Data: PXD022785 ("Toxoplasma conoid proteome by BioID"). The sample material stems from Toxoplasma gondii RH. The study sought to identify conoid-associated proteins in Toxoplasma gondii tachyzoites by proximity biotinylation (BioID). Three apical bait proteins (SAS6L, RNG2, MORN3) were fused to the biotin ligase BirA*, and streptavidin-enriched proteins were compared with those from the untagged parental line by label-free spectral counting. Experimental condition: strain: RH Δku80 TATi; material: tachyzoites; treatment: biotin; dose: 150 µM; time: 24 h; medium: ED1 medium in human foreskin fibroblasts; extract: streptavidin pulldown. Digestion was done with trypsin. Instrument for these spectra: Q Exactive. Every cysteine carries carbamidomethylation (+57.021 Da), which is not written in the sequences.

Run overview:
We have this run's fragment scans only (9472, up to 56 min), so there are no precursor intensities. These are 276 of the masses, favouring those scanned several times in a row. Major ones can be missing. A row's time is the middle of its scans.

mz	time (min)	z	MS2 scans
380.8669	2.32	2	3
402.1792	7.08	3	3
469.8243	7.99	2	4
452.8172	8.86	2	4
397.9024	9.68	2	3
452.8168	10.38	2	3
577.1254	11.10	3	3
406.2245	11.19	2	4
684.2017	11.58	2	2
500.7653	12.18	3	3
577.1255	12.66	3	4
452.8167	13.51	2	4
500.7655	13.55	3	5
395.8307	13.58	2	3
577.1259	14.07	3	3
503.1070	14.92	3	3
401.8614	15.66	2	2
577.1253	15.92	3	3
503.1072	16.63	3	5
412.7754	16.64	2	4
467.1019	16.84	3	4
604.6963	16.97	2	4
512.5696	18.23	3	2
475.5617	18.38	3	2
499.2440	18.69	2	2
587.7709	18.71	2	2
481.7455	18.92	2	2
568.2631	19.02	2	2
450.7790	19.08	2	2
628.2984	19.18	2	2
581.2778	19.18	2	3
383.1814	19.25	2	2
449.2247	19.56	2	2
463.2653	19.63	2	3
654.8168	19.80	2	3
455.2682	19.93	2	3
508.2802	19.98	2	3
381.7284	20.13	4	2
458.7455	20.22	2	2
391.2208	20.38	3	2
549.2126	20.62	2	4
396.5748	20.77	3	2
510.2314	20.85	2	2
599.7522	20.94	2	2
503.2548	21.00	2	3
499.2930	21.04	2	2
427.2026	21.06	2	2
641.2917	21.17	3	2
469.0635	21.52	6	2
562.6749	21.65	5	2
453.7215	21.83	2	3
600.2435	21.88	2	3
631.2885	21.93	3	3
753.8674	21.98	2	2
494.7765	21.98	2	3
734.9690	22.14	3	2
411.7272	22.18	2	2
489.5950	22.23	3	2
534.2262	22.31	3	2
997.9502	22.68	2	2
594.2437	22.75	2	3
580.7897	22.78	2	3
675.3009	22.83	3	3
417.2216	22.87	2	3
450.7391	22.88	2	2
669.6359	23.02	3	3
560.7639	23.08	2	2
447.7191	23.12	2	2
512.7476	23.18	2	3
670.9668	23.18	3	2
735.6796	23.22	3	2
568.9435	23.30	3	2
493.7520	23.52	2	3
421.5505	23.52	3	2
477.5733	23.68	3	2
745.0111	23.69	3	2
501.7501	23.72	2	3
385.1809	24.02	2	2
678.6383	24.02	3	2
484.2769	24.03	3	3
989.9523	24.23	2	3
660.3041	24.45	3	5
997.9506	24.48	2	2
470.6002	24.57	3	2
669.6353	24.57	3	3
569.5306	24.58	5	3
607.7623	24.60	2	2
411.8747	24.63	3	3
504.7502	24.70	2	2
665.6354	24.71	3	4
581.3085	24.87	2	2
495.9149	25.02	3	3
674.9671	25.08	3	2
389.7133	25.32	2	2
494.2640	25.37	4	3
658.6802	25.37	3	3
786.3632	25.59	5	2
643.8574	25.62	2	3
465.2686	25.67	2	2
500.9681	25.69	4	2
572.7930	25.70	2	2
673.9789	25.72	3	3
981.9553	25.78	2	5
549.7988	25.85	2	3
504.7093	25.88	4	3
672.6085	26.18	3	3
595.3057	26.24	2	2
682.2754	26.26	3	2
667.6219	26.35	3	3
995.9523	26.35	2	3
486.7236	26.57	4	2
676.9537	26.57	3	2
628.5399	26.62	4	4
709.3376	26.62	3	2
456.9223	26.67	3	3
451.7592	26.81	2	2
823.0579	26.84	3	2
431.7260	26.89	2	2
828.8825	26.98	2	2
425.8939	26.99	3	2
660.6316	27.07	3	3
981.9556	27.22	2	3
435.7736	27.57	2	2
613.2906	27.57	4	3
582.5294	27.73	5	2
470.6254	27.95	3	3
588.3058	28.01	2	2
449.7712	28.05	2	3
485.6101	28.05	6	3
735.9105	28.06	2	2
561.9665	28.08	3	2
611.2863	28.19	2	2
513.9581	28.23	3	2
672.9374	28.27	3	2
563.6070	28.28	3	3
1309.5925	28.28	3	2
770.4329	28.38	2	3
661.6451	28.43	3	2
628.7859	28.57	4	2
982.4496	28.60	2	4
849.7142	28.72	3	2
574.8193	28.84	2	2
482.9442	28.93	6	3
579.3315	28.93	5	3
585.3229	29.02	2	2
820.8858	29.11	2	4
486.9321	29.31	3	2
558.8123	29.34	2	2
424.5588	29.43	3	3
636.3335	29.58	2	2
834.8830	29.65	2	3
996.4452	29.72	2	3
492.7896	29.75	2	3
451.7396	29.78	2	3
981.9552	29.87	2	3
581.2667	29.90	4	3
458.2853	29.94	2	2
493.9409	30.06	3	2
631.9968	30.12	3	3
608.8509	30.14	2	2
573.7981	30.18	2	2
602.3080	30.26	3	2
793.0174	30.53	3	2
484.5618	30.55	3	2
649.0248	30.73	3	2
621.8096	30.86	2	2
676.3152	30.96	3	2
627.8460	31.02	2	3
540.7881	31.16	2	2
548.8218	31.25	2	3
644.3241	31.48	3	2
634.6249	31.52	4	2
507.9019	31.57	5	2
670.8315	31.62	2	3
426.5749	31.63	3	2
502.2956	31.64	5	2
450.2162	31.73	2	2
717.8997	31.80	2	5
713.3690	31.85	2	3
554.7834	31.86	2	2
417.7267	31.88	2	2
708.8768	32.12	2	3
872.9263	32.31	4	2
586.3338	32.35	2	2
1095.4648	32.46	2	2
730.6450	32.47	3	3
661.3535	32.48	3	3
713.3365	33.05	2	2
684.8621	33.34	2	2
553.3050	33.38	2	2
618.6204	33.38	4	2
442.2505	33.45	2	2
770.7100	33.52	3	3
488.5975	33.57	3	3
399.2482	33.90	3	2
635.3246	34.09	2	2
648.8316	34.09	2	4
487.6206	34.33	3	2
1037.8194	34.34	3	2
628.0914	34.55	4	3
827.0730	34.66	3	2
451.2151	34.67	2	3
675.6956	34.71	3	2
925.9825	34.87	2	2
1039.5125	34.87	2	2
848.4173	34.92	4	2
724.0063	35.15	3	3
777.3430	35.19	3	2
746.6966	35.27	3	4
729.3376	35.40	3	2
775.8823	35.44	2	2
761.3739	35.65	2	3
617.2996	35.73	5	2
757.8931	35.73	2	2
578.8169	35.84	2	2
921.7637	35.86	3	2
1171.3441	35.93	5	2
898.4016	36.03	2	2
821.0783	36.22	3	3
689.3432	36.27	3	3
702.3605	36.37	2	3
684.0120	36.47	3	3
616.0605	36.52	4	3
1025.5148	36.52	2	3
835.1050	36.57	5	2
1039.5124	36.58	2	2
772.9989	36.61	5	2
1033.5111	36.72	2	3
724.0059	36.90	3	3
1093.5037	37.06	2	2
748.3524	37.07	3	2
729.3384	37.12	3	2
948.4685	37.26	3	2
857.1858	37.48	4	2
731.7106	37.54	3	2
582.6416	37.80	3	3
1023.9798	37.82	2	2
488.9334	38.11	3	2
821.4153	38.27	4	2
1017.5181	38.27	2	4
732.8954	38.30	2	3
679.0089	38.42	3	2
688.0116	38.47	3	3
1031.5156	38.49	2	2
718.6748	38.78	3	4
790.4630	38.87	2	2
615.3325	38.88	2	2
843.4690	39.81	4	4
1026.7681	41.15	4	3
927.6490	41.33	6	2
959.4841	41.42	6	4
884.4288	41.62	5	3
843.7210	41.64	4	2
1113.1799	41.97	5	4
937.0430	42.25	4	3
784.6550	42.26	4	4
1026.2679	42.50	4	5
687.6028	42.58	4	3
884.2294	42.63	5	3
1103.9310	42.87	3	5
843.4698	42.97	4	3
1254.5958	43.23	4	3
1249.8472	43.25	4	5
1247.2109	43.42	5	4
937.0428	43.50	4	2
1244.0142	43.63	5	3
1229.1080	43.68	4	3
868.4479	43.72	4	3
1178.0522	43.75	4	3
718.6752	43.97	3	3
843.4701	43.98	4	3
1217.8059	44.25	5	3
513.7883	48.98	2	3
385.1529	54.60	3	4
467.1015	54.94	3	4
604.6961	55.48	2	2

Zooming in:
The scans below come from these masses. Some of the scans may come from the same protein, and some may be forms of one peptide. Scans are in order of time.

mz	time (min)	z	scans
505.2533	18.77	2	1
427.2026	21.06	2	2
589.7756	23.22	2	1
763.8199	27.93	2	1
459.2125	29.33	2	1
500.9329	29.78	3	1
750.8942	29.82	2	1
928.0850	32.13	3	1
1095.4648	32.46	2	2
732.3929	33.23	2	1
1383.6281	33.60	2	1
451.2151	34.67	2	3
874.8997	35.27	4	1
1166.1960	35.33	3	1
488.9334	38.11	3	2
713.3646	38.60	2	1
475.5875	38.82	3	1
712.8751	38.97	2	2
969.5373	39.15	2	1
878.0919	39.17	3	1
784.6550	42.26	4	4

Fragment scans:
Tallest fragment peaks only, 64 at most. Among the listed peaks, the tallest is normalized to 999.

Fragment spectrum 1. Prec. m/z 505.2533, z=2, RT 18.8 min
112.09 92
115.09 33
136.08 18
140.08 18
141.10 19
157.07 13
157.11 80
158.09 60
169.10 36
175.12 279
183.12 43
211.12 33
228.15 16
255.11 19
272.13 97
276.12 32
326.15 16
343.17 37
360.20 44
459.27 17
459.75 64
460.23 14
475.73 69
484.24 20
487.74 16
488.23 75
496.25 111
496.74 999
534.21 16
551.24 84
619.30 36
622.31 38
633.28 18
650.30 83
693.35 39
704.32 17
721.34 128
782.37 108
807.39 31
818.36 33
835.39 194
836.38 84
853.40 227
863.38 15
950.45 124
Peaks accounted for: 175.12 (y1 +R); 360.20 (y3 +AN); 459.27 (y4 +V); 619.30 (y5 +C); 782.37 (y6 +Y); 853.40 (y7 +A); 228.15 (b2 +RA); 551.24 (b4 +YC); 276.12 (b4²⁺); 650.30 (b5 +V); 721.34 (b6 +A); 835.39 (b7 +N); 157.11 (y1-H2O); 158.09 (y1-NH3); 272.13 (y2-NH3); 343.17 (y3-NH3); 836.38 (y7-NH3); 211.12 (b2-NH3); 534.21 (b4-NH3); 633.28 (b5-NH3); 704.32 (b6-NH3); 818.36 (b7-NH3); 622.31 (a5); 693.35 (a6); 807.39 (a7); 496.25 (precursor-H2O²⁺); 496.74 (precursor-NH3²⁺); 112.09 (immonium R-NH3); 136.08 (immonium Y)
Rank 1: RAYCVANR [0.99]
From: pyruvate carboxylase (TGRH88_026910, A0A7J6K8Z0)

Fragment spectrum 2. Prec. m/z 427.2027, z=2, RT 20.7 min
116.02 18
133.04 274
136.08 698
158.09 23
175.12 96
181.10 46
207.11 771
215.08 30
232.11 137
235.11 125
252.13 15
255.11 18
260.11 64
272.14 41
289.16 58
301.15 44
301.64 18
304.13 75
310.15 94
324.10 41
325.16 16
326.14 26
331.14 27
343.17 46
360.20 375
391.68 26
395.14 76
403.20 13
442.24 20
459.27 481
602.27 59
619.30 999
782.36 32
Compared with scan 1, the neutral mass is about 156.10 Da lighter. Shared peaks include scan 1's y1, y3, y4, y5 and y6. Moved by the same mass: that scan's b4 to 395.14 (b3 here).
Peaks accounted for: 175.12 (y1 +R); 289.16 (y2 +N); 360.20 (y3 +A); 459.27 (y4 +V); 619.30 (y5 +C); 310.15 (y5²⁺); 782.36 (y6 +Y); 391.68 (y6²⁺); 235.11 (b2 +AY); 395.14 (b3 +C); 158.09 (y1-NH3); 272.14 (y2-NH3); 343.17 (y3-NH3); 442.24 (y4-NH3); 602.27 (y5-NH3); 207.11 (a2); 232.11 (internal CV-CO); 260.11 (internal CV); 324.10 (internal YC); 331.14 (internal CVA); 133.04 (immonium C(cam)); 136.08 (immonium Y)
Rank 1: AYCVANR [0.99]
From: pyruvate carboxylase (TGRH88_026910, A0A7J6K8Z0)

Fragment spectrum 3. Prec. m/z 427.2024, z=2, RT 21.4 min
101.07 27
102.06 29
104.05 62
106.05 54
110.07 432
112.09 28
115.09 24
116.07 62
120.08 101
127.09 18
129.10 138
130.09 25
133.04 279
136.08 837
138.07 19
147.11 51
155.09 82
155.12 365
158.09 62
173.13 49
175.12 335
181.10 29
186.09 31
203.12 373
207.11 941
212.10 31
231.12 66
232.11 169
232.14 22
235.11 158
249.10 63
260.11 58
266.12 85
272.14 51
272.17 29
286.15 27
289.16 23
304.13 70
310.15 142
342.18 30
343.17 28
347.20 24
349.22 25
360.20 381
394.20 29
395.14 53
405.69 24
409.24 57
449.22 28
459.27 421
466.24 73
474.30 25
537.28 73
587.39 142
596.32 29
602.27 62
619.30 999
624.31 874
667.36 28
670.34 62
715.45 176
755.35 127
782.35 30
Same precursor as scan 2. Recurring here: scan 2's b3, y1, y2, y3, y4, y5, y5²⁺ and y6.
Peaks accounted for: 175.12 (y1 +R); 289.16 (y2 +N); 360.20 (y3 +A); 459.27 (y4 +V); 619.30 (y5 +C); 310.15 (y5²⁺); 782.35 (y6 +Y); 235.11 (b2 +AY); 395.14 (b3 +C); 158.09 (y1-NH3); 272.14 (y2-NH3); 343.17 (y3-NH3); 602.27 (y5-NH3); 207.11 (a2); 186.09 (internal AN); 232.11 (internal CV-CO); 260.11 (internal CV); 112.09 (immonium R-NH3); 133.04 (immonium C(cam)); 136.08 (immonium Y)
Rank 1: AYCVANR [0.99]
From: pyruvate carboxylase (TGRH88_026910, A0A7J6K8Z0)

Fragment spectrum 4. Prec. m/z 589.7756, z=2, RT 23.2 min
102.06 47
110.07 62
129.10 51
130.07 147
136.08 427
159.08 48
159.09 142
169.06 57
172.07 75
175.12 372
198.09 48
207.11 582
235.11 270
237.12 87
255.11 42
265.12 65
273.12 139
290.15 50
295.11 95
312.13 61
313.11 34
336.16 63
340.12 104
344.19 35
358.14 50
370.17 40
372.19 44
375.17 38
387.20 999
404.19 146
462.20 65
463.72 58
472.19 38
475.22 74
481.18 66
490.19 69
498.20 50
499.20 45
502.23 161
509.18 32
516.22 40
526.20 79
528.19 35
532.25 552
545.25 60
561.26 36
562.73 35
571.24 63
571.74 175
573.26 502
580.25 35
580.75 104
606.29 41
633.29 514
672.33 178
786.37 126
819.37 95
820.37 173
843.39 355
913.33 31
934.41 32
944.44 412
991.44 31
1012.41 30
Peaks accounted for: 175.12 (y1 +R); 290.15 (y2 +D); 387.20 (y3 +P); 502.23 (y4 +D); 573.26 (y5 +A); 672.33 (y6 +V); 786.37 (y7 +N); 843.39 (y8 +G); 944.44 (y9 +T); 235.11 (b2 +AY); 336.16 (b3 +T); 606.29 (b6 +GNV); 273.12 (y2-NH3); 370.17 (y3-NH3); 463.72 (y9-H2O²⁺); 545.25 (y10-H2O²⁺); 375.17 (b4-H2O); 490.19 (b5-NH3); 207.11 (a2); 159.08 (internal TG); 172.07 (internal GN); 237.12 (internal YT-CO); 265.12 (internal YT); 372.19 (internal TGNV); 136.08 (immonium Y)
Rank 1: AYTGNVADPDR [0.99]
From: pyruvate carboxylase (TGRH88_026910, A0A7J6K8Z0)

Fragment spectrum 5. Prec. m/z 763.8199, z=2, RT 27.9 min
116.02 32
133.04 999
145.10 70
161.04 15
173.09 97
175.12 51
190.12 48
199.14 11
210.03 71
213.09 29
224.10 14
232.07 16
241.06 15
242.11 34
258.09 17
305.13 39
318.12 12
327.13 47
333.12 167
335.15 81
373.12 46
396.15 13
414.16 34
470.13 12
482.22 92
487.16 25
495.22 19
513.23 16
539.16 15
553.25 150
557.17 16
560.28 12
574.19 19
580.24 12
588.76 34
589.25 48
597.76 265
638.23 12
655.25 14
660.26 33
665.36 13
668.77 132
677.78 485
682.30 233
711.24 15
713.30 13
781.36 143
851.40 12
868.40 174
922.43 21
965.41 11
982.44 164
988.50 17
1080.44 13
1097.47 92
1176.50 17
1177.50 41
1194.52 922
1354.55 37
Peaks accounted for: 175.12 (y1 +R); 335.15 (y2 +C); 482.22 (y3 +F); 553.25 (y4 +A); 682.30 (y5 +E); 781.36 (y6 +V); 868.40 (y7 +S); 982.44 (y8 +N); 1097.47 (y9 +D); 1194.52 (y10 +P); 597.76 (y10²⁺); 1354.55 (y11 +C); 677.78 (y11²⁺); 713.30 (y12²⁺ +A); 173.09 (b2 +TA); 333.12 (b3 +C); 318.12 (y2-NH3); 965.41 (y8-NH3); 1080.44 (y9-NH3); 1177.50 (y10-NH3); 588.76 (y10-H2O²⁺); 589.25 (y10-NH3²⁺); 668.77 (y11-H2O²⁺); 145.10 (a2); 305.13 (a3); 213.09 (internal PD); 232.07 (internal AC); 258.09 (internal CP); 327.13 (internal PDN); 373.12 (internal CPD); 414.16 (internal PDNS); 487.16 (internal CPDN); 513.23 (internal PDNSV); 133.04 (immonium C(cam))
Rank 1: TACPDNSVEAFCR [0.99]
From: pyruvate carboxylase (TGRH88_026910, A0A7J6K8Z0)

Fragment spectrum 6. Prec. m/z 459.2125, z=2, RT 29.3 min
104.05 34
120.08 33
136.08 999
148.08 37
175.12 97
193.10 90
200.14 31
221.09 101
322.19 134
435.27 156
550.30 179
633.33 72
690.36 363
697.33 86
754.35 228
Peaks accounted for: 175.12 (y1 +R); 322.19 (y2 +F); 435.27 (y3 +I); 550.30 (y4 +D); 697.33 (y5 +M(+15.99)); 754.35 (y6 +G); 221.09 (b2 +YG); 690.36 (y6-CH4SO); 193.10 (a2); 104.05 (immonium M); 120.08 (immonium F); 136.08 (immonium Y)
Rank 1: YGM(+15.99)DIFR [0.99]
From: pyruvate carboxylase (TGRH88_026910, A0A7J6K8Z0)

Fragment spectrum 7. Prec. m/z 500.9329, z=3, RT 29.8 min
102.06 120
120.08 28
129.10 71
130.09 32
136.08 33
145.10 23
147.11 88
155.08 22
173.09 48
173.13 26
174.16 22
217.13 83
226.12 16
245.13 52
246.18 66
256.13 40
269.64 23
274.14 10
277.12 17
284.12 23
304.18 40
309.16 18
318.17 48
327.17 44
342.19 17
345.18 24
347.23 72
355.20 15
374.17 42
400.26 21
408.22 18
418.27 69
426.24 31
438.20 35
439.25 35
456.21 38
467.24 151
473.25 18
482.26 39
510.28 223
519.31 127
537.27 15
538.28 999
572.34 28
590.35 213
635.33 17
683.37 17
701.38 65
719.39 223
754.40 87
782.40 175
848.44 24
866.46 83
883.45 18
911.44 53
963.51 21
Peaks accounted for: 147.11 (y1 +K); 246.18 (y2 +V); 347.23 (y3 +T); 418.27 (y4 +A); 519.31 (y5 +T); 590.35 (y6 +A); 719.39 (y7 +E); 866.46 (y8 +F); 963.51 (y9 +P); 482.26 (y9²⁺); 304.18 (b2 +RF); 467.24 (b3 +Y); 538.28 (b4 +A); 269.64 (b4²⁺); 635.33 (b5 +P); 318.17 (b5²⁺); 782.40 (b6 +F); 911.44 (b7 +E); 129.10 (y1-H2O); 130.09 (y1-NH3); 400.26 (y4-H2O); 572.34 (y6-H2O); 701.38 (y7-H2O); 848.44 (y8-H2O); 473.25 (y9-H2O²⁺); 439.25 (a3); 510.28 (a4); 754.40 (a6); 883.45 (a7); 145.10 (internal AT-CO); 155.08 (internal AT-H2O); 173.09 (internal AT); 217.13 (internal PF-CO); 245.13 (internal PF); 256.13 (internal TAT-H2O); 274.14 (internal TAT); 277.12 (internal FE); 345.18 (internal ATAT); 374.17 (internal PFE); 102.06 (immonium E); 120.08 (immonium F); 136.08 (immonium Y)
Rank 1: RFYAPFEATATVK [0.99]
From: pyruvate carboxylase (TGRH88_026910, A0A7J6K8Z0)

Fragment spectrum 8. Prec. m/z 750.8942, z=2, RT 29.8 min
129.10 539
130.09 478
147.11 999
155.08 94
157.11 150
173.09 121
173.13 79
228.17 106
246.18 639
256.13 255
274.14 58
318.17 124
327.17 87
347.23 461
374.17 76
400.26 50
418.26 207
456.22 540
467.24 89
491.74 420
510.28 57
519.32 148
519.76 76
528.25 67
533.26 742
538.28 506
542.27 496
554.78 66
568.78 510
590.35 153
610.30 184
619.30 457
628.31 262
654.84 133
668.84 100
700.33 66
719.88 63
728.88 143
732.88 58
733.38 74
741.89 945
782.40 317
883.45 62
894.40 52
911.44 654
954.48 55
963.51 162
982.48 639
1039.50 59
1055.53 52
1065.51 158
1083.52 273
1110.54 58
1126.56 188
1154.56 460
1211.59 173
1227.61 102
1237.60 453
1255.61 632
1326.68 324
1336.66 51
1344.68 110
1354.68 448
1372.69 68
The same neutral mass as scan 7, in a different charge state and at about the same time. Shared peaks include scan 7's b6, b7, y1, y2, y3, y4, y6 and y9.
Peaks accounted for: 147.11 (y1 +K); 246.18 (y2 +V); 347.23 (y3 +T); 418.26 (y4 +A); 590.35 (y6 +AT); 963.51 (y9 +PFE); 1344.68 (y12 +FYA); 467.24 (b3 +RFY); 538.28 (b4 +A); 782.40 (b6 +PF); 911.44 (b7 +E); 456.22 (b7²⁺); 982.48 (b8 +A); 491.74 (b8²⁺); 1083.52 (b9 +T); 542.27 (b9²⁺); 1154.56 (b10 +A); 1255.61 (b11 +T); 628.31 (b11²⁺); 1354.68 (b12 +V); 129.10 (y1-H2O); 130.09 (y1-NH3); 228.17 (y2-H2O); 400.26 (y4-H2O); 1326.68 (y12-H2O); 1065.51 (b9-H2O); 533.26 (b9-H2O²⁺); 568.78 (b10-H2O²⁺); 1237.60 (b11-H2O); 619.30 (b11-H2O²⁺); 1336.66 (b12-H2O); 668.84 (b12-H2O²⁺); 510.28 (a4); 954.48 (a8); 1055.53 (a9); 1126.56 (a10); 1227.61 (a11); 741.89 (precursor-H2O²⁺); 155.08 (internal AT-H2O); 173.09 (internal AT); 256.13 (internal TAT-H2O); 274.14 (internal TAT); 374.17 (internal PFE)
Rank 1: RFYAPFEATATVK [0.99]
From: pyruvate carboxylase (TGRH88_026910, A0A7J6K8Z0)

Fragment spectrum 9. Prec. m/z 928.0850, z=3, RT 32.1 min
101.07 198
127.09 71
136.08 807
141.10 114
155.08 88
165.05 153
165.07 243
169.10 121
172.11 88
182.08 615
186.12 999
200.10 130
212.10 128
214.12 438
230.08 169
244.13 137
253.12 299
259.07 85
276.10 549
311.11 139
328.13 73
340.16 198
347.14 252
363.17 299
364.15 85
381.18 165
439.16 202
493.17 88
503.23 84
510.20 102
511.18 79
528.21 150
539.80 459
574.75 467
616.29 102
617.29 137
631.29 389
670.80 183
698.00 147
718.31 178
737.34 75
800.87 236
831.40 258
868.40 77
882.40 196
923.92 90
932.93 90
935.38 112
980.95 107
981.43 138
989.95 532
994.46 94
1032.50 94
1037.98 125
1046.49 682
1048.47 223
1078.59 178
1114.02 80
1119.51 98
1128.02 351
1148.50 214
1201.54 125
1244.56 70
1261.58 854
Peaks accounted for: 182.08 (y1 +Y); 253.12 (y2 +A); 381.18 (y3 +Q); 528.21 (y4 +M(+15.99)); 214.12 (b2 +NV); 616.29 (b6); 882.40 (b8 +HE); 1148.50 (b10 +HE); 574.75 (b10²⁺); 1261.58 (b11 +I); 631.29 (b11²⁺); 800.87 (b15²⁺); 932.93 (b17²⁺ +YT); 989.95 (b18²⁺ +N); 1046.49 (b19²⁺ +L); 1128.02 (b20²⁺ +Y); 1201.54 (b21²⁺ +M(+15.99)); 363.17 (y3-H2O); 364.15 (y3-NH3); 510.20 (y4-H2O); 511.18 (y4-NH3); 1244.56 (b11-NH3); 923.92 (b17-H2O²⁺); 980.95 (b18-H2O²⁺); 981.43 (b18-NH3²⁺); 1037.98 (b19-NH3²⁺); 1119.51 (b20-NH3²⁺); 186.12 (a2); 127.09 (internal PG-CO); 155.08 (internal PG); 172.11 (internal QA-CO); 200.10 (internal QA); 212.10 (internal PGG); 276.10 (internal M(+15.99)Q); 311.11 (internal YM(+15.99)); 340.16 (internal PGGQ); 347.14 (internal M(+15.99)QA); 439.16 (internal YM(+15.99)Q); 503.23 (internal PGGQY); 101.07 (immonium Q); 136.08 (immonium Y)
Rank 1: NVSSEVHEHEIPGGQYTNLYM(+15.99)QAY [0.99]
From: pyruvate carboxylase (TGRH88_026910, A0A7J6K8Z0)

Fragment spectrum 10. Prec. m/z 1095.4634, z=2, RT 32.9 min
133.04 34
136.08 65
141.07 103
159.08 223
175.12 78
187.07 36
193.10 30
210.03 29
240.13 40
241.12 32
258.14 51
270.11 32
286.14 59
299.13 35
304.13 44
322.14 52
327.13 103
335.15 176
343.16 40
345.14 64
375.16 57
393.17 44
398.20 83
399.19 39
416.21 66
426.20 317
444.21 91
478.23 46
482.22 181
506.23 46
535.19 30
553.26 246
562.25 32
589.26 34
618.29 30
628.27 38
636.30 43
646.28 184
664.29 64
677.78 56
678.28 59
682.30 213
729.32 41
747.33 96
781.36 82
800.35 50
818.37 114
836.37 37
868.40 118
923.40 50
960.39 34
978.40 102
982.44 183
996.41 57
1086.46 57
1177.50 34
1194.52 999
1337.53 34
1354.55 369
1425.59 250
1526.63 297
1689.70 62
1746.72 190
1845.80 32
Compared with scan 5, this peptide measures about 663.29 Da heavier. Shared peaks include scan 5's y4, y5, y6, y7, y8, y10, y11 and y11²⁺. Shifted by that mass: that scan's b2 to 836.37 (b9 here), b3 to 996.41 (b10 here).
Peaks accounted for: 175.12 (y1 +R); 335.15 (y2 +C); 482.22 (y3 +F); 553.26 (y4 +A); 682.30 (y5 +E); 781.36 (y6 +V); 868.40 (y7 +S); 982.44 (y8 +N); 1194.52 (y10 +PD); 1354.55 (y11 +C); 677.78 (y11²⁺); 1425.59 (y12 +A); 1526.63 (y13 +T); 1689.70 (y14 +Y); 1746.72 (y15 +G); 1845.80 (y16 +V); 923.40 (y16²⁺); 159.08 (b2 +GT); 345.14 (b4 +N(+0.98)A); 444.21 (b5 +V); 664.29 (b7 +GY); 836.37 (b9 +TA); 996.41 (b10 +C); 1177.50 (y10-NH3); 1337.53 (y11-NH3); 141.07 (b2-H2O); 327.13 (b4-H2O); 426.20 (b5-H2O); 646.28 (b7-H2O); 747.33 (b8-H2O); 818.37 (b9-H2O); 978.40 (b10-H2O); 416.21 (a5); 636.30 (a7); 1086.46 (precursor-H2O²⁺); 187.07 (internal N(+0.98)A); 286.14 (internal N(+0.98)AV); 304.13 (internal GYT-H2O); 322.14 (internal GYT); 343.16 (internal N(+0.98)AVG); 393.17 (internal GYTA); 133.04 (immonium C(cam)); 136.08 (immonium Y); 678.28 (y11²⁺+i)
Rank 1: GTN(+0.98)AVGYTACPDNSVEAFCR [0.98]
From: pyruvate carboxylase (TGRH88_026910, A0A7J6K8Z0)

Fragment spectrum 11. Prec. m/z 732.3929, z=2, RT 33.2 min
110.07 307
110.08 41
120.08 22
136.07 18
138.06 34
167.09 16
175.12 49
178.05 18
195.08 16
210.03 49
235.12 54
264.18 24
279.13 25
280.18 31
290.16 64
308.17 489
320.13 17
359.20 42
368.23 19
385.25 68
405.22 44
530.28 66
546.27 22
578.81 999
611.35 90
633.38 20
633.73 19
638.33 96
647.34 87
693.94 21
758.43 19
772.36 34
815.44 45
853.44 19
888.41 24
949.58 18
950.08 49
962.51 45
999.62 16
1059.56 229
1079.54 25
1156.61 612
Peaks accounted for: 175.12 (y1 +R); 385.25 (y3 +PL); 611.35 (y5 +PE); 758.43 (y6 +F); 815.44 (y7 +G); 962.51 (y8 +F); 1059.56 (y9 +P); 530.28 (y9²⁺); 1156.61 (y10 +P); 578.81 (y10²⁺); 647.34 (y11²⁺ +H); 308.17 (b3 +IGH); 405.22 (b4 +P); 853.44 (b8); 368.23 (y3-NH3); 638.33 (y11-H2O²⁺); 290.16 (b3-H2O); 280.18 (a3); 235.12 (internal HP); 546.27 (internal PPFGF); 110.07 (immonium H); 120.08 (immonium F)
Rank 1: IGHPPFGFPEPLR [0.99]
From: pyruvate carboxylase (TGRH88_026910, A0A7J6K8Z0)

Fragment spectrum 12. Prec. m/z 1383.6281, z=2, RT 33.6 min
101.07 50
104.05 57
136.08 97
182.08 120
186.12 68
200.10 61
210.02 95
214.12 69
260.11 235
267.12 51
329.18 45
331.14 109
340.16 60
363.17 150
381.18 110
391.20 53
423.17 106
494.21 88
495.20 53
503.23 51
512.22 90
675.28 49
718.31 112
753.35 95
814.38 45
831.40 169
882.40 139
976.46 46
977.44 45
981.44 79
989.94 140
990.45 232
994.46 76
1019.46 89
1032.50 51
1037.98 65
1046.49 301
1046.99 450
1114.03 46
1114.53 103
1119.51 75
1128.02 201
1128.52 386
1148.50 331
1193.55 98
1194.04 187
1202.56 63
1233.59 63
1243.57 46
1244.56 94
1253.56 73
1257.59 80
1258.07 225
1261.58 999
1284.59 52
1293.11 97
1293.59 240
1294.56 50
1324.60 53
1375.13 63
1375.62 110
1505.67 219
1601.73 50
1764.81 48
Compared with scan 9, the neutral mass is about 15.99 Da lighter. The peaks in common include that scan's b8, b10, b11, b18²⁺, b19²⁺, b20²⁺, y1 and y3. Moved by the same mass, divided by the ion's charge: scan 9's b21²⁺ to 1193.55, y4 to 512.22.
Peaks accounted for: 182.08 (y1 +Y); 381.18 (y3 +QA); 512.22 (y4 +M); 675.28 (y5 +Y); 1505.67 (y13); 214.12 (b2 +NV); 753.35 (b7); 882.40 (b8 +E); 1019.46 (b9 +H); 1148.50 (b10 +E); 1261.58 (b11 +I); 989.94 (b18²⁺); 1046.49 (b19²⁺ +L); 1128.02 (b20²⁺ +Y); 1193.55 (b21²⁺ +M); 363.17 (y3-H2O); 494.21 (y4-H2O); 1601.73 (y14-NH3); 1243.57 (b11-H2O); 1244.56 (b11-NH3); 981.44 (b18-NH3²⁺); 1037.98 (b19-NH3²⁺); 1119.51 (b20-NH3²⁺); 186.12 (a2); 1233.59 (a11); 200.10 (internal QA); 260.11 (internal MQ); 329.18 (internal TNL); 331.14 (internal MQA); 340.16 (internal PGGQ); 391.20 (internal NLY); 423.17 (internal YMQ); 503.23 (internal PGGQY); 101.07 (immonium Q); 104.05 (immonium M); 136.08 (immonium Y); 990.45 (b18²⁺+i); 1046.99 (b19²⁺+i); 1128.52 (b20²⁺+i); 1194.04 (b21²⁺+i)
Rank 1: NVSSEVHEHEIPGGQYTNLYMQAY [0.99]
From: pyruvate carboxylase (TGRH88_026910, A0A7J6K8Z0)

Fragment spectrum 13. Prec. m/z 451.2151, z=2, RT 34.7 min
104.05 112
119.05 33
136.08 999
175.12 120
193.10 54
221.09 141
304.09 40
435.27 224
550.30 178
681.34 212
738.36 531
Relative to scan 6, the neutral mass is about 15.99 Da lighter. Recurring here: that scan's b2, y1, y3 and y4. Shifted by that mass: scan 6's y5 to 681.34, y6 to 738.36.
Peaks accounted for: 175.12 (y1 +R); 435.27 (y3 +IF); 550.30 (y4 +D); 681.34 (y5 +M); 738.36 (y6 +G); 221.09 (b2 +YG); 193.10 (a2); 304.09 (internal GMD); 104.05 (immonium M); 136.08 (immonium Y)
Rank 1: YGMDIFR [0.99]
From: pyruvate carboxylase (TGRH88_026910, A0A7J6K8Z0)

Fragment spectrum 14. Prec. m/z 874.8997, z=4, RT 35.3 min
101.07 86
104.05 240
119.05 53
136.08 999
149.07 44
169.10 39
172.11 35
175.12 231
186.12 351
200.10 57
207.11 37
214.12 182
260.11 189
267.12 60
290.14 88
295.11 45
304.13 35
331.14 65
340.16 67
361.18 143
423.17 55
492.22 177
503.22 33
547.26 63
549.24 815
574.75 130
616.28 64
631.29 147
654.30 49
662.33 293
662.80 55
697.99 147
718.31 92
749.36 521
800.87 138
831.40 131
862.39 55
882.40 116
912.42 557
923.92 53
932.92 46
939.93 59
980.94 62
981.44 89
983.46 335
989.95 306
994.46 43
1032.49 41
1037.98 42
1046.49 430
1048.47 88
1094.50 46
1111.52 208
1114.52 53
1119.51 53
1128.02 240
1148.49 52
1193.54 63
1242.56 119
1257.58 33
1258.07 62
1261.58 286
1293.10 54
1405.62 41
Compared with scan 12, this peptide measures about 730.33 Da heavier. Recurring here: that scan's b2, b8, b10, b11, b18²⁺, b19²⁺, b20²⁺ and b21²⁺. Moved by the same mass: scan 12's y1 to 912.42 (y8 here), y3 to 1111.52 (y10 here), y4 to 1242.56 (y11 here), y5 to 1405.62 (y12 here).
Peaks accounted for: 175.12 (y1 +R); 290.14 (y2 +D); 361.18 (y3 +A); 492.22 (y4 +M); 549.24 (y5 +G); 662.33 (y6 +L); 749.36 (y7 +S); 912.42 (y8 +Y); 983.46 (y9 +A); 1111.52 (y10 +Q); 1242.56 (y11 +M); 1405.62 (y12 +Y); 214.12 (b2 +NV); 882.40 (b8); 1148.49 (b10 +HE); 574.75 (b10²⁺); 1261.58 (b11 +I); 631.29 (b11²⁺); 800.87 (b15²⁺); 932.92 (b17²⁺ +YT); 989.95 (b18²⁺ +N); 1046.49 (b19²⁺ +L); 697.99 (b19³⁺); 1128.02 (b20²⁺ +Y); 1193.54 (b21²⁺ +M); 1257.58 (b22²⁺ +Q); 862.39 (b23³⁺ +A); 1094.50 (y10-NH3); 547.26 (y10-H2O²⁺); 939.93 (y16-H2O²⁺); 923.92 (b17-H2O²⁺); 980.94 (b18-H2O²⁺); 981.44 (b18-NH3²⁺); 1037.98 (b19-NH3²⁺); 1119.51 (b20-NH3²⁺); 186.12 (a2); 172.11 (internal QA-CO); 200.10 (internal QA); 260.11 (internal MQ); 267.12 (internal YM-CO); 295.11 (internal YM); 331.14 (internal MQA); 340.16 (internal PGGQ); 423.17 (internal YMQ); 503.22 (internal PGGQY); 101.07 (immonium Q); 104.05 (immonium M); 136.08 (immonium Y); 1258.07 (b22²⁺+i)
Rank 1: NVSSEVHEHEIPGGQYTNLYMQAYSLGMADR [0.99]
From: pyruvate carboxylase (TGRH88_026910, A0A7J6K8Z0)

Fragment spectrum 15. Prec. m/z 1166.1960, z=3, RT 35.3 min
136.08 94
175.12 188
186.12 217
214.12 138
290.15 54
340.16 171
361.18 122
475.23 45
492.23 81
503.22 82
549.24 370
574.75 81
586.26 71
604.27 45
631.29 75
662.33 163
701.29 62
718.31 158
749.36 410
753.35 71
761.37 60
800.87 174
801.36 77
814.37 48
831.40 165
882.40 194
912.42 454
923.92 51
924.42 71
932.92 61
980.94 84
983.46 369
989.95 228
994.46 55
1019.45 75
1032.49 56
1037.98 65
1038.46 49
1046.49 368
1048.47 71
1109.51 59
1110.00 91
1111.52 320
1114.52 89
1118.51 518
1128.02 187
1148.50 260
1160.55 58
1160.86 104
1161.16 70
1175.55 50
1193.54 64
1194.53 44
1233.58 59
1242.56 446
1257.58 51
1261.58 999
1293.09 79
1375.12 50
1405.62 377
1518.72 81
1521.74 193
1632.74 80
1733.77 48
The same neutral mass as scan 14, at another charge and at about the same time. Recurring here: scan 14's y5, y6, y7, y8, y9, y10, y11 and y12.
Peaks accounted for: 175.12 (y1 +R); 290.15 (y2 +D); 361.18 (y3 +A); 492.23 (y4 +M); 549.24 (y5 +G); 662.33 (y6 +L); 749.36 (y7 +S); 912.42 (y8 +Y); 983.46 (y9 +A); 1111.52 (y10 +Q); 1242.56 (y11 +M); 1405.62 (y12 +Y); 1518.72 (y13 +L); 1632.74 (y14 +N); 1118.51 (y20²⁺); 214.12 (b2 +NV); 753.35 (b7); 882.40 (b8 +E); 1019.45 (b9 +H); 1148.50 (b10 +E); 574.75 (b10²⁺); 1261.58 (b11 +I); 631.29 (b11²⁺); 800.87 (b15²⁺); 932.92 (b17²⁺ +YT); 989.95 (b18²⁺ +N); 1046.49 (b19²⁺ +L); 1128.02 (b20²⁺ +Y); 1193.54 (b21²⁺ +M); 1293.09 (b23²⁺ +QA); 1109.51 (y20-H2O²⁺); 1110.00 (y20-NH3²⁺); 923.92 (b17-H2O²⁺); 924.42 (b17-NH3²⁺); 980.94 (b18-H2O²⁺); 1037.98 (b19-NH3²⁺); 186.12 (a2); 1233.58 (a11); 340.16 (internal PGGQ); 503.22 (internal PGGQY); 604.27 (internal PGGQYT); 136.08 (immonium Y)
Rank 1: NVSSEVHEHEIPGGQYTNLYMQAYSLGMADR [0.99]
From: pyruvate carboxylase (TGRH88_026910, A0A7J6K8Z0)

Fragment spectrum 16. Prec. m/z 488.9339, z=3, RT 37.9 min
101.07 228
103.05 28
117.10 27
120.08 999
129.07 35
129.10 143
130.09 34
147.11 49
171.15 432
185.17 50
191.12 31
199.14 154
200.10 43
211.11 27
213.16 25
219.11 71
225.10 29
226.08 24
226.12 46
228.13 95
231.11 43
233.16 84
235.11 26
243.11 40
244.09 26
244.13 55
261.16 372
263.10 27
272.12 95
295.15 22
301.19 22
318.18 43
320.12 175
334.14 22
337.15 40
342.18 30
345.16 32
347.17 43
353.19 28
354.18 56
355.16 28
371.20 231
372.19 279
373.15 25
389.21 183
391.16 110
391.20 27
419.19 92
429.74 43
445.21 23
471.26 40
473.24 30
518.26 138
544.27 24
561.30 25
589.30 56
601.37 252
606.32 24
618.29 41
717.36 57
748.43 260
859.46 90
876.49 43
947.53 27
Peaks accounted for: 147.11 (y1 +K); 261.16 (y2 +N); 389.21 (y3 +Q); 601.37 (y5 +LV); 301.19 (y5²⁺); 748.43 (y6 +F); 876.49 (y7 +Q); 947.53 (y8 +A); 199.14 (b2 +VV); 518.26 (b5 +GDF); 589.30 (b6 +A); 717.36 (b7 +Q); 129.10 (y1-H2O); 130.09 (y1-NH3); 244.13 (y2-NH3); 371.20 (y3-H2O); 372.19 (y3-NH3); 471.26 (y4-NH3); 859.46 (y7-NH3); 171.15 (a2); 561.30 (a6); 185.17 (internal LV-CO); 191.12 (internal FA-CO); 200.10 (internal AQ); 213.16 (internal LV); 219.11 (internal FA); 228.13 (internal VQ); 235.11 (internal DF-CO); 243.11 (internal QN); 263.10 (internal DF); 272.12 (internal VGD); 320.12 (internal GDF); 334.14 (internal DFA); 342.18 (internal VQN); 347.17 (internal FAQ); 419.19 (internal VGDF); 101.07 (immonium Q); 120.08 (immonium F)
Rank 1: VVGDFAQFLVQNK [0.99]
From: pyruvate carboxylase (TGRH88_026910, A0A7J6K8Z0)

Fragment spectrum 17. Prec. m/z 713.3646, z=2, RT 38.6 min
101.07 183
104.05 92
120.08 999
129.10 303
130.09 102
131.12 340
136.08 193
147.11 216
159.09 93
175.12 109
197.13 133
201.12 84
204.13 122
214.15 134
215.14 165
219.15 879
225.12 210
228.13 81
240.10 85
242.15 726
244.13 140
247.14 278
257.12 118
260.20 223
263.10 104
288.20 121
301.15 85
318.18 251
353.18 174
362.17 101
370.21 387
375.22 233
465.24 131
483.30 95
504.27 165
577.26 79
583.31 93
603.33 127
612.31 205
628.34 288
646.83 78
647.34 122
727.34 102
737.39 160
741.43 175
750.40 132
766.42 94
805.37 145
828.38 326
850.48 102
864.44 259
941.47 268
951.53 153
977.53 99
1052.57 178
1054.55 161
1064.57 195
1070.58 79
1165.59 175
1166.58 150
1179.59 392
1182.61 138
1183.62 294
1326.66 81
Peaks accounted for: 147.11 (y1 +K); 260.20 (y2 +L); 375.22 (y3 +N(+0.98)); 504.27 (y4 +E); 603.33 (y5 +V); 750.40 (y6 +F); 864.44 (y7 +N); 977.53 (y8 +L); 1064.57 (y9 +S); 1179.59 (y10 +D); 1326.66 (y11 +F); 247.14 (b2 +VF); 362.17 (b3 +D); 129.10 (y1-H2O); 130.09 (y1-NH3); 219.15 (a2); 120.08 (immonium F)
Rank 1: VFDSLNFVEN(+0.98)LK [0.99]
From: pyruvate carboxylase (TGRH88_026910, A0A7J6K8Z0)

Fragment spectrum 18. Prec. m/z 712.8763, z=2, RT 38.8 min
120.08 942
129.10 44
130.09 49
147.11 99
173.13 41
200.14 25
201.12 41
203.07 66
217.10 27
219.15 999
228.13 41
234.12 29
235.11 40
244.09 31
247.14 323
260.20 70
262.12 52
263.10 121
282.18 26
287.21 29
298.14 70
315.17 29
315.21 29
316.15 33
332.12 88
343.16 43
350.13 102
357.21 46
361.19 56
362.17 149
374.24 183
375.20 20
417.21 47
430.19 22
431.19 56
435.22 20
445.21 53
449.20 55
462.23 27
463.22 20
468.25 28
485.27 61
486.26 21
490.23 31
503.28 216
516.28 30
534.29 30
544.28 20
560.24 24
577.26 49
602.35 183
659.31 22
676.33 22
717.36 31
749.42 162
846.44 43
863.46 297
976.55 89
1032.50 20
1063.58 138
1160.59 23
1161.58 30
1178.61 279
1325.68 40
Against scan 17, this peptide measures about 0.98 Da lighter. Shared peaks include that scan's b2, b3, y1 and y2. Shifted by that mass: that scan's y3 to 374.24, y4 to 503.28, y5 to 602.35, y6 to 749.42, y7 to 863.46.
Peaks accounted for: 147.11 (y1 +K); 260.20 (y2 +L); 374.24 (y3 +N); 503.28 (y4 +E); 602.35 (y5 +V); 749.42 (y6 +F); 863.46 (y7 +N); 976.55 (y8 +L); 1063.58 (y9 +S); 1178.61 (y10 +D); 1325.68 (y11 +F); 247.14 (b2 +VF); 362.17 (b3 +D); 449.20 (b4 +S); 676.33 (b6 +LN); 129.10 (y1-H2O); 130.09 (y1-NH3); 357.21 (y3-NH3); 485.27 (y4-H2O); 486.26 (y4-NH3); 846.44 (y7-NH3); 1160.59 (y10-H2O); 1161.58 (y10-NH3); 431.19 (b4-H2O); 544.28 (b5-H2O); 659.31 (b6-NH3); 219.15 (a2); 173.13 (internal SL-CO); 200.14 (internal LN-CO); 201.12 (internal SL); 203.07 (internal DS); 228.13 (internal LN); 234.12 (internal NF-CO); 235.11 (internal FD-CO); 244.09 (internal EN); 262.12 (internal NF); 263.10 (internal FD); 298.14 (internal DSL-H2O); 315.17 (internal SLN); 316.15 (internal DSL); 332.12 (internal FDS-H2O); 343.16 (internal VEN); 350.13 (internal FDS); 361.19 (internal NFV); 375.20 (internal LNF); 430.19 (internal DSLN); 462.23 (internal SLNF); 463.22 (internal FDSL); 490.23 (internal NFVE); 120.08 (immonium F)
Rank 1: VFDSLNFVENLK [0.99]
From: pyruvate carboxylase (TGRH88_026910, A0A7J6K8Z0)

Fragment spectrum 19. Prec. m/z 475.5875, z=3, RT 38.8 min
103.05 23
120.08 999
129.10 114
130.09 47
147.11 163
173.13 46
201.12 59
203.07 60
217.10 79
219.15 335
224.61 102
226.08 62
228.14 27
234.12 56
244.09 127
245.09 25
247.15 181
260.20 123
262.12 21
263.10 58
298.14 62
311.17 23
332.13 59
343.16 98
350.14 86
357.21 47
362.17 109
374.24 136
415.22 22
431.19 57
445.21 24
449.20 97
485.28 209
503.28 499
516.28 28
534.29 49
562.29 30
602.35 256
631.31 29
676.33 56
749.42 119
The same neutral mass as scan 18, in a different charge state and at about the same time. Shared peaks include that scan's b4, b6, y1, y2, y3, y4, y5 and y6.
Peaks accounted for: 147.11 (y1 +K); 260.20 (y2 +L); 374.24 (y3 +N); 503.28 (y4 +E); 602.35 (y5 +V); 749.42 (y6 +F); 247.15 (b2 +VF); 362.17 (b3 +D); 449.20 (b4 +S); 562.29 (b5 +L); 676.33 (b6 +N); 129.10 (y1-H2O); 130.09 (y1-NH3); 357.21 (y3-NH3); 485.28 (y4-H2O); 431.19 (b4-H2O); 219.15 (a2); 534.29 (a5); 173.13 (internal SL-CO); 201.12 (internal SL); 203.07 (internal DS); 226.08 (internal EN-H2O); 228.14 (internal LN); 234.12 (internal NF-CO); 244.09 (internal EN); 262.12 (internal NF); 263.10 (internal FD); 332.13 (internal FDS-H2O); 343.16 (internal VEN); 350.14 (internal FDS); 120.08 (immonium F)
Rank 1: VFDSLNFVENLK [0.99]
From: pyruvate carboxylase (TGRH88_026910, A0A7J6K8Z0)

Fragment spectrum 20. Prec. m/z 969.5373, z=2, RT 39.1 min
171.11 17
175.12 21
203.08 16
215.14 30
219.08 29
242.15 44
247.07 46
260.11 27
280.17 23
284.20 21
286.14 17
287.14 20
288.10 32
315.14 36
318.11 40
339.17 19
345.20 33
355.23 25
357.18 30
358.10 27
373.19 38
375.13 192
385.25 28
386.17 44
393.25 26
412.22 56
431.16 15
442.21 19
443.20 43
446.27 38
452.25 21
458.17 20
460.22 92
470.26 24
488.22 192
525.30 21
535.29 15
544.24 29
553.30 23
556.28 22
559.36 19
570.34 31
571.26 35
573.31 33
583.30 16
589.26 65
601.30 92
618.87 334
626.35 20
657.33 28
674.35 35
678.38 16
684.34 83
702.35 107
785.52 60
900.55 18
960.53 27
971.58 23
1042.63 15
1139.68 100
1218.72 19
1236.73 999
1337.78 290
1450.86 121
Peaks accounted for: 175.12 (y1 +R); 446.27 (y4 +SAL); 559.36 (y5 +I); 785.52 (y7 +LL); 900.55 (y8 +D); 971.58 (y9 +A); 1042.63 (y10 +A); 1139.68 (y11 +P); 570.34 (y11²⁺); 1236.73 (y12 +P); 618.87 (y12²⁺); 1337.78 (y13 +T); 1450.86 (y14 +L); 247.07 (b2 +DM); 318.11 (b3 +A); 375.13 (b4 +G); 488.22 (b5 +L); 601.30 (b6 +L); 702.35 (b7 +T); 1218.72 (y12-H2O); 583.30 (b6-H2O); 684.34 (b7-H2O); 219.08 (a2); 460.22 (a5); 573.31 (a6); 674.35 (a7); 960.53 (precursor-H2O²⁺); 171.11 (internal GL); 203.08 (internal MA); 215.14 (internal LT); 242.15 (internal AGL); 260.11 (internal MAG); 284.20 (internal GLL); 355.23 (internal AGLL); 373.19 (internal MAGL); 385.25 (internal GLLT)
Rank 1: DMAGLLTPPAADLLISALR [0.99]
From: pyruvate carboxylase (TGRH88_026910, A0A7J6K8Z0)

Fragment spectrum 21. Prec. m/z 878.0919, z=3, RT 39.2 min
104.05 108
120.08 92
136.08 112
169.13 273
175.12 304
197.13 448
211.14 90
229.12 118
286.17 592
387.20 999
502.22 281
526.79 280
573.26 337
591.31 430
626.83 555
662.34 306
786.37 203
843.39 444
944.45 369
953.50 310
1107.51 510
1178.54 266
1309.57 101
Against scan 4, this peptide measures about 1453.72 Da heavier. The peaks in common include scan 4's y1, y3, y4, y5, y7, y8 and y9.
Peaks accounted for: 175.12 (y1 +R); 387.20 (y3 +PD); 502.22 (y4 +D); 573.26 (y5 +A); 786.37 (y7 +NV); 843.39 (y8 +G); 944.45 (y9 +T); 1107.51 (y10 +Y); 1178.54 (y11 +A); 1309.57 (y12 +M); 953.50 (b12); 229.12 (internal ID); 104.05 (immonium M); 136.08 (immonium Y)
Rank 1: LGIDAAGAAGGVVEAAMAYTGNVADPDR [0.90]
From: pyruvate carboxylase (TGRH88_026910, A0A7J6K8Z0)

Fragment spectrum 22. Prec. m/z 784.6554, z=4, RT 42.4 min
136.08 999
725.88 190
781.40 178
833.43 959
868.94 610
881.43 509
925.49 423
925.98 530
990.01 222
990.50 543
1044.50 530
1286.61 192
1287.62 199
Peaks accounted for: 725.88 (y12²⁺); 833.43 (y14²⁺ +SQ); 868.94 (y15²⁺ +A); 925.49 (y16²⁺ +L); 990.01 (y17²⁺ +E); 881.43 (b7); 1044.50 (b8 +Y); 1286.61 (b10 +LE); 781.40 (y13-NH3²⁺); 136.08 (immonium Y); 925.98 (y16²⁺+i); 1287.62 (b10+i)
Rank 1: KPYTLDYYLELASQLVATHCHILCVK [0.90]
From: pyruvate carboxylase (TGRH88_026910, A0A7J6K8Z0)

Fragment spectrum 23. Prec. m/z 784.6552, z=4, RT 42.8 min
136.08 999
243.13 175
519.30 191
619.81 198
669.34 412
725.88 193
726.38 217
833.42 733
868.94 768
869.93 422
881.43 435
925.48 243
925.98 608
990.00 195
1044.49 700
The same precursor as scan 22 and at about the same time. The peaks in common include scan 22's b7, b8, y12²⁺, y14²⁺, y15²⁺, y16²⁺ and y17²⁺.
Peaks accounted for: 519.30 (y4); 619.81 (y10²⁺); 669.34 (y11²⁺ +V); 725.88 (y12²⁺ +L); 833.42 (y14²⁺ +SQ); 868.94 (y15²⁺ +A); 925.48 (y16²⁺ +L); 990.00 (y17²⁺ +E); 881.43 (b7); 1044.49 (b8 +Y); 243.13 (internal LE); 136.08 (immonium Y); 726.38 (y12²⁺+i)
Rank 1: KPYTLDYYLELASQLVATHCHILCVK [0.90]
From: pyruvate carboxylase (TGRH88_026910, A0A7J6K8Z0)

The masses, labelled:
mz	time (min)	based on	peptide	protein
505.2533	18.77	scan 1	RAYCVANR	pyruvate carboxylase (A0A7J6K8Z0)
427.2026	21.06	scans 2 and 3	AYCVANR	pyruvate carboxylase (A0A7J6K8Z0)
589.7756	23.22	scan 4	AYTGNVADPDR	pyruvate carboxylase (A0A7J6K8Z0)
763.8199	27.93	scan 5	TACPDNSVEAFCR	pyruvate carboxylase (A0A7J6K8Z0)
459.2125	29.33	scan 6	YGM(+15.99)DIFR	pyruvate carboxylase (A0A7J6K8Z0)
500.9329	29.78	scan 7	RFYAPFEATATVK	pyruvate carboxylase (A0A7J6K8Z0)
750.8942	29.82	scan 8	RFYAPFEATATVK	pyruvate carboxylase (A0A7J6K8Z0)
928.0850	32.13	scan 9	NVSSEVHEHEIPGGQYTNLYM(+15.99)QAY	pyruvate carboxylase (A0A7J6K8Z0)
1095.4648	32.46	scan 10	GTN(+0.98)AVGYTACPDNSVEAFCR	pyruvate carboxylase (A0A7J6K8Z0)
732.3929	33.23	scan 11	IGHPPFGFPEPLR	pyruvate carboxylase (A0A7J6K8Z0)
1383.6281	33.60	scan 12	NVSSEVHEHEIPGGQYTNLYMQAY	pyruvate carboxylase (A0A7J6K8Z0)
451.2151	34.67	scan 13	YGMDIFR	pyruvate carboxylase (A0A7J6K8Z0)
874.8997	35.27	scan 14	NVSSEVHEHEIPGGQYTNLYMQAYSLGMADR	pyruvate carboxylase (A0A7J6K8Z0)
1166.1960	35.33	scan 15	NVSSEVHEHEIPGGQYTNLYMQAYSLGMADR	pyruvate carboxylase (A0A7J6K8Z0)
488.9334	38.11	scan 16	VVGDFAQFLVQNK	pyruvate carboxylase (A0A7J6K8Z0)
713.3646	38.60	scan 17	VFDSLNFVEN(+0.98)LK	pyruvate carboxylase (A0A7J6K8Z0)
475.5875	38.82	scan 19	VFDSLNFVENLK	pyruvate carboxylase (A0A7J6K8Z0)
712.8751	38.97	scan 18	VFDSLNFVENLK	pyruvate carboxylase (A0A7J6K8Z0)
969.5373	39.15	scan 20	DMAGLLTPPAADLLISALR	pyruvate carboxylase (A0A7J6K8Z0)
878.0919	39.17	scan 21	LGIDAAGAAGGVVEAAMAYTGNVADPDR	pyruvate carboxylase (A0A7J6K8Z0)
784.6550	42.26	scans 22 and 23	KPYTLDYYLELASQLVATHCHILCVK	pyruvate carboxylase (A0A7J6K8Z0)

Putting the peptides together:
- Scans 1, 2, 3, 4, 5, 6, 7, 8, 9, 10, 11, 12, 13, 14, 15, 16, 17, 18, 19, 20, 21, 22 and 23: 15 peptides of pyruvate carboxylase (TGRH88_026910, A0A7J6K8Z0). These scans cover residues 859-878, 883-974, 1057-1100, 1106-1113, 1127-1139 and 1166-1178 of its 1391 residues.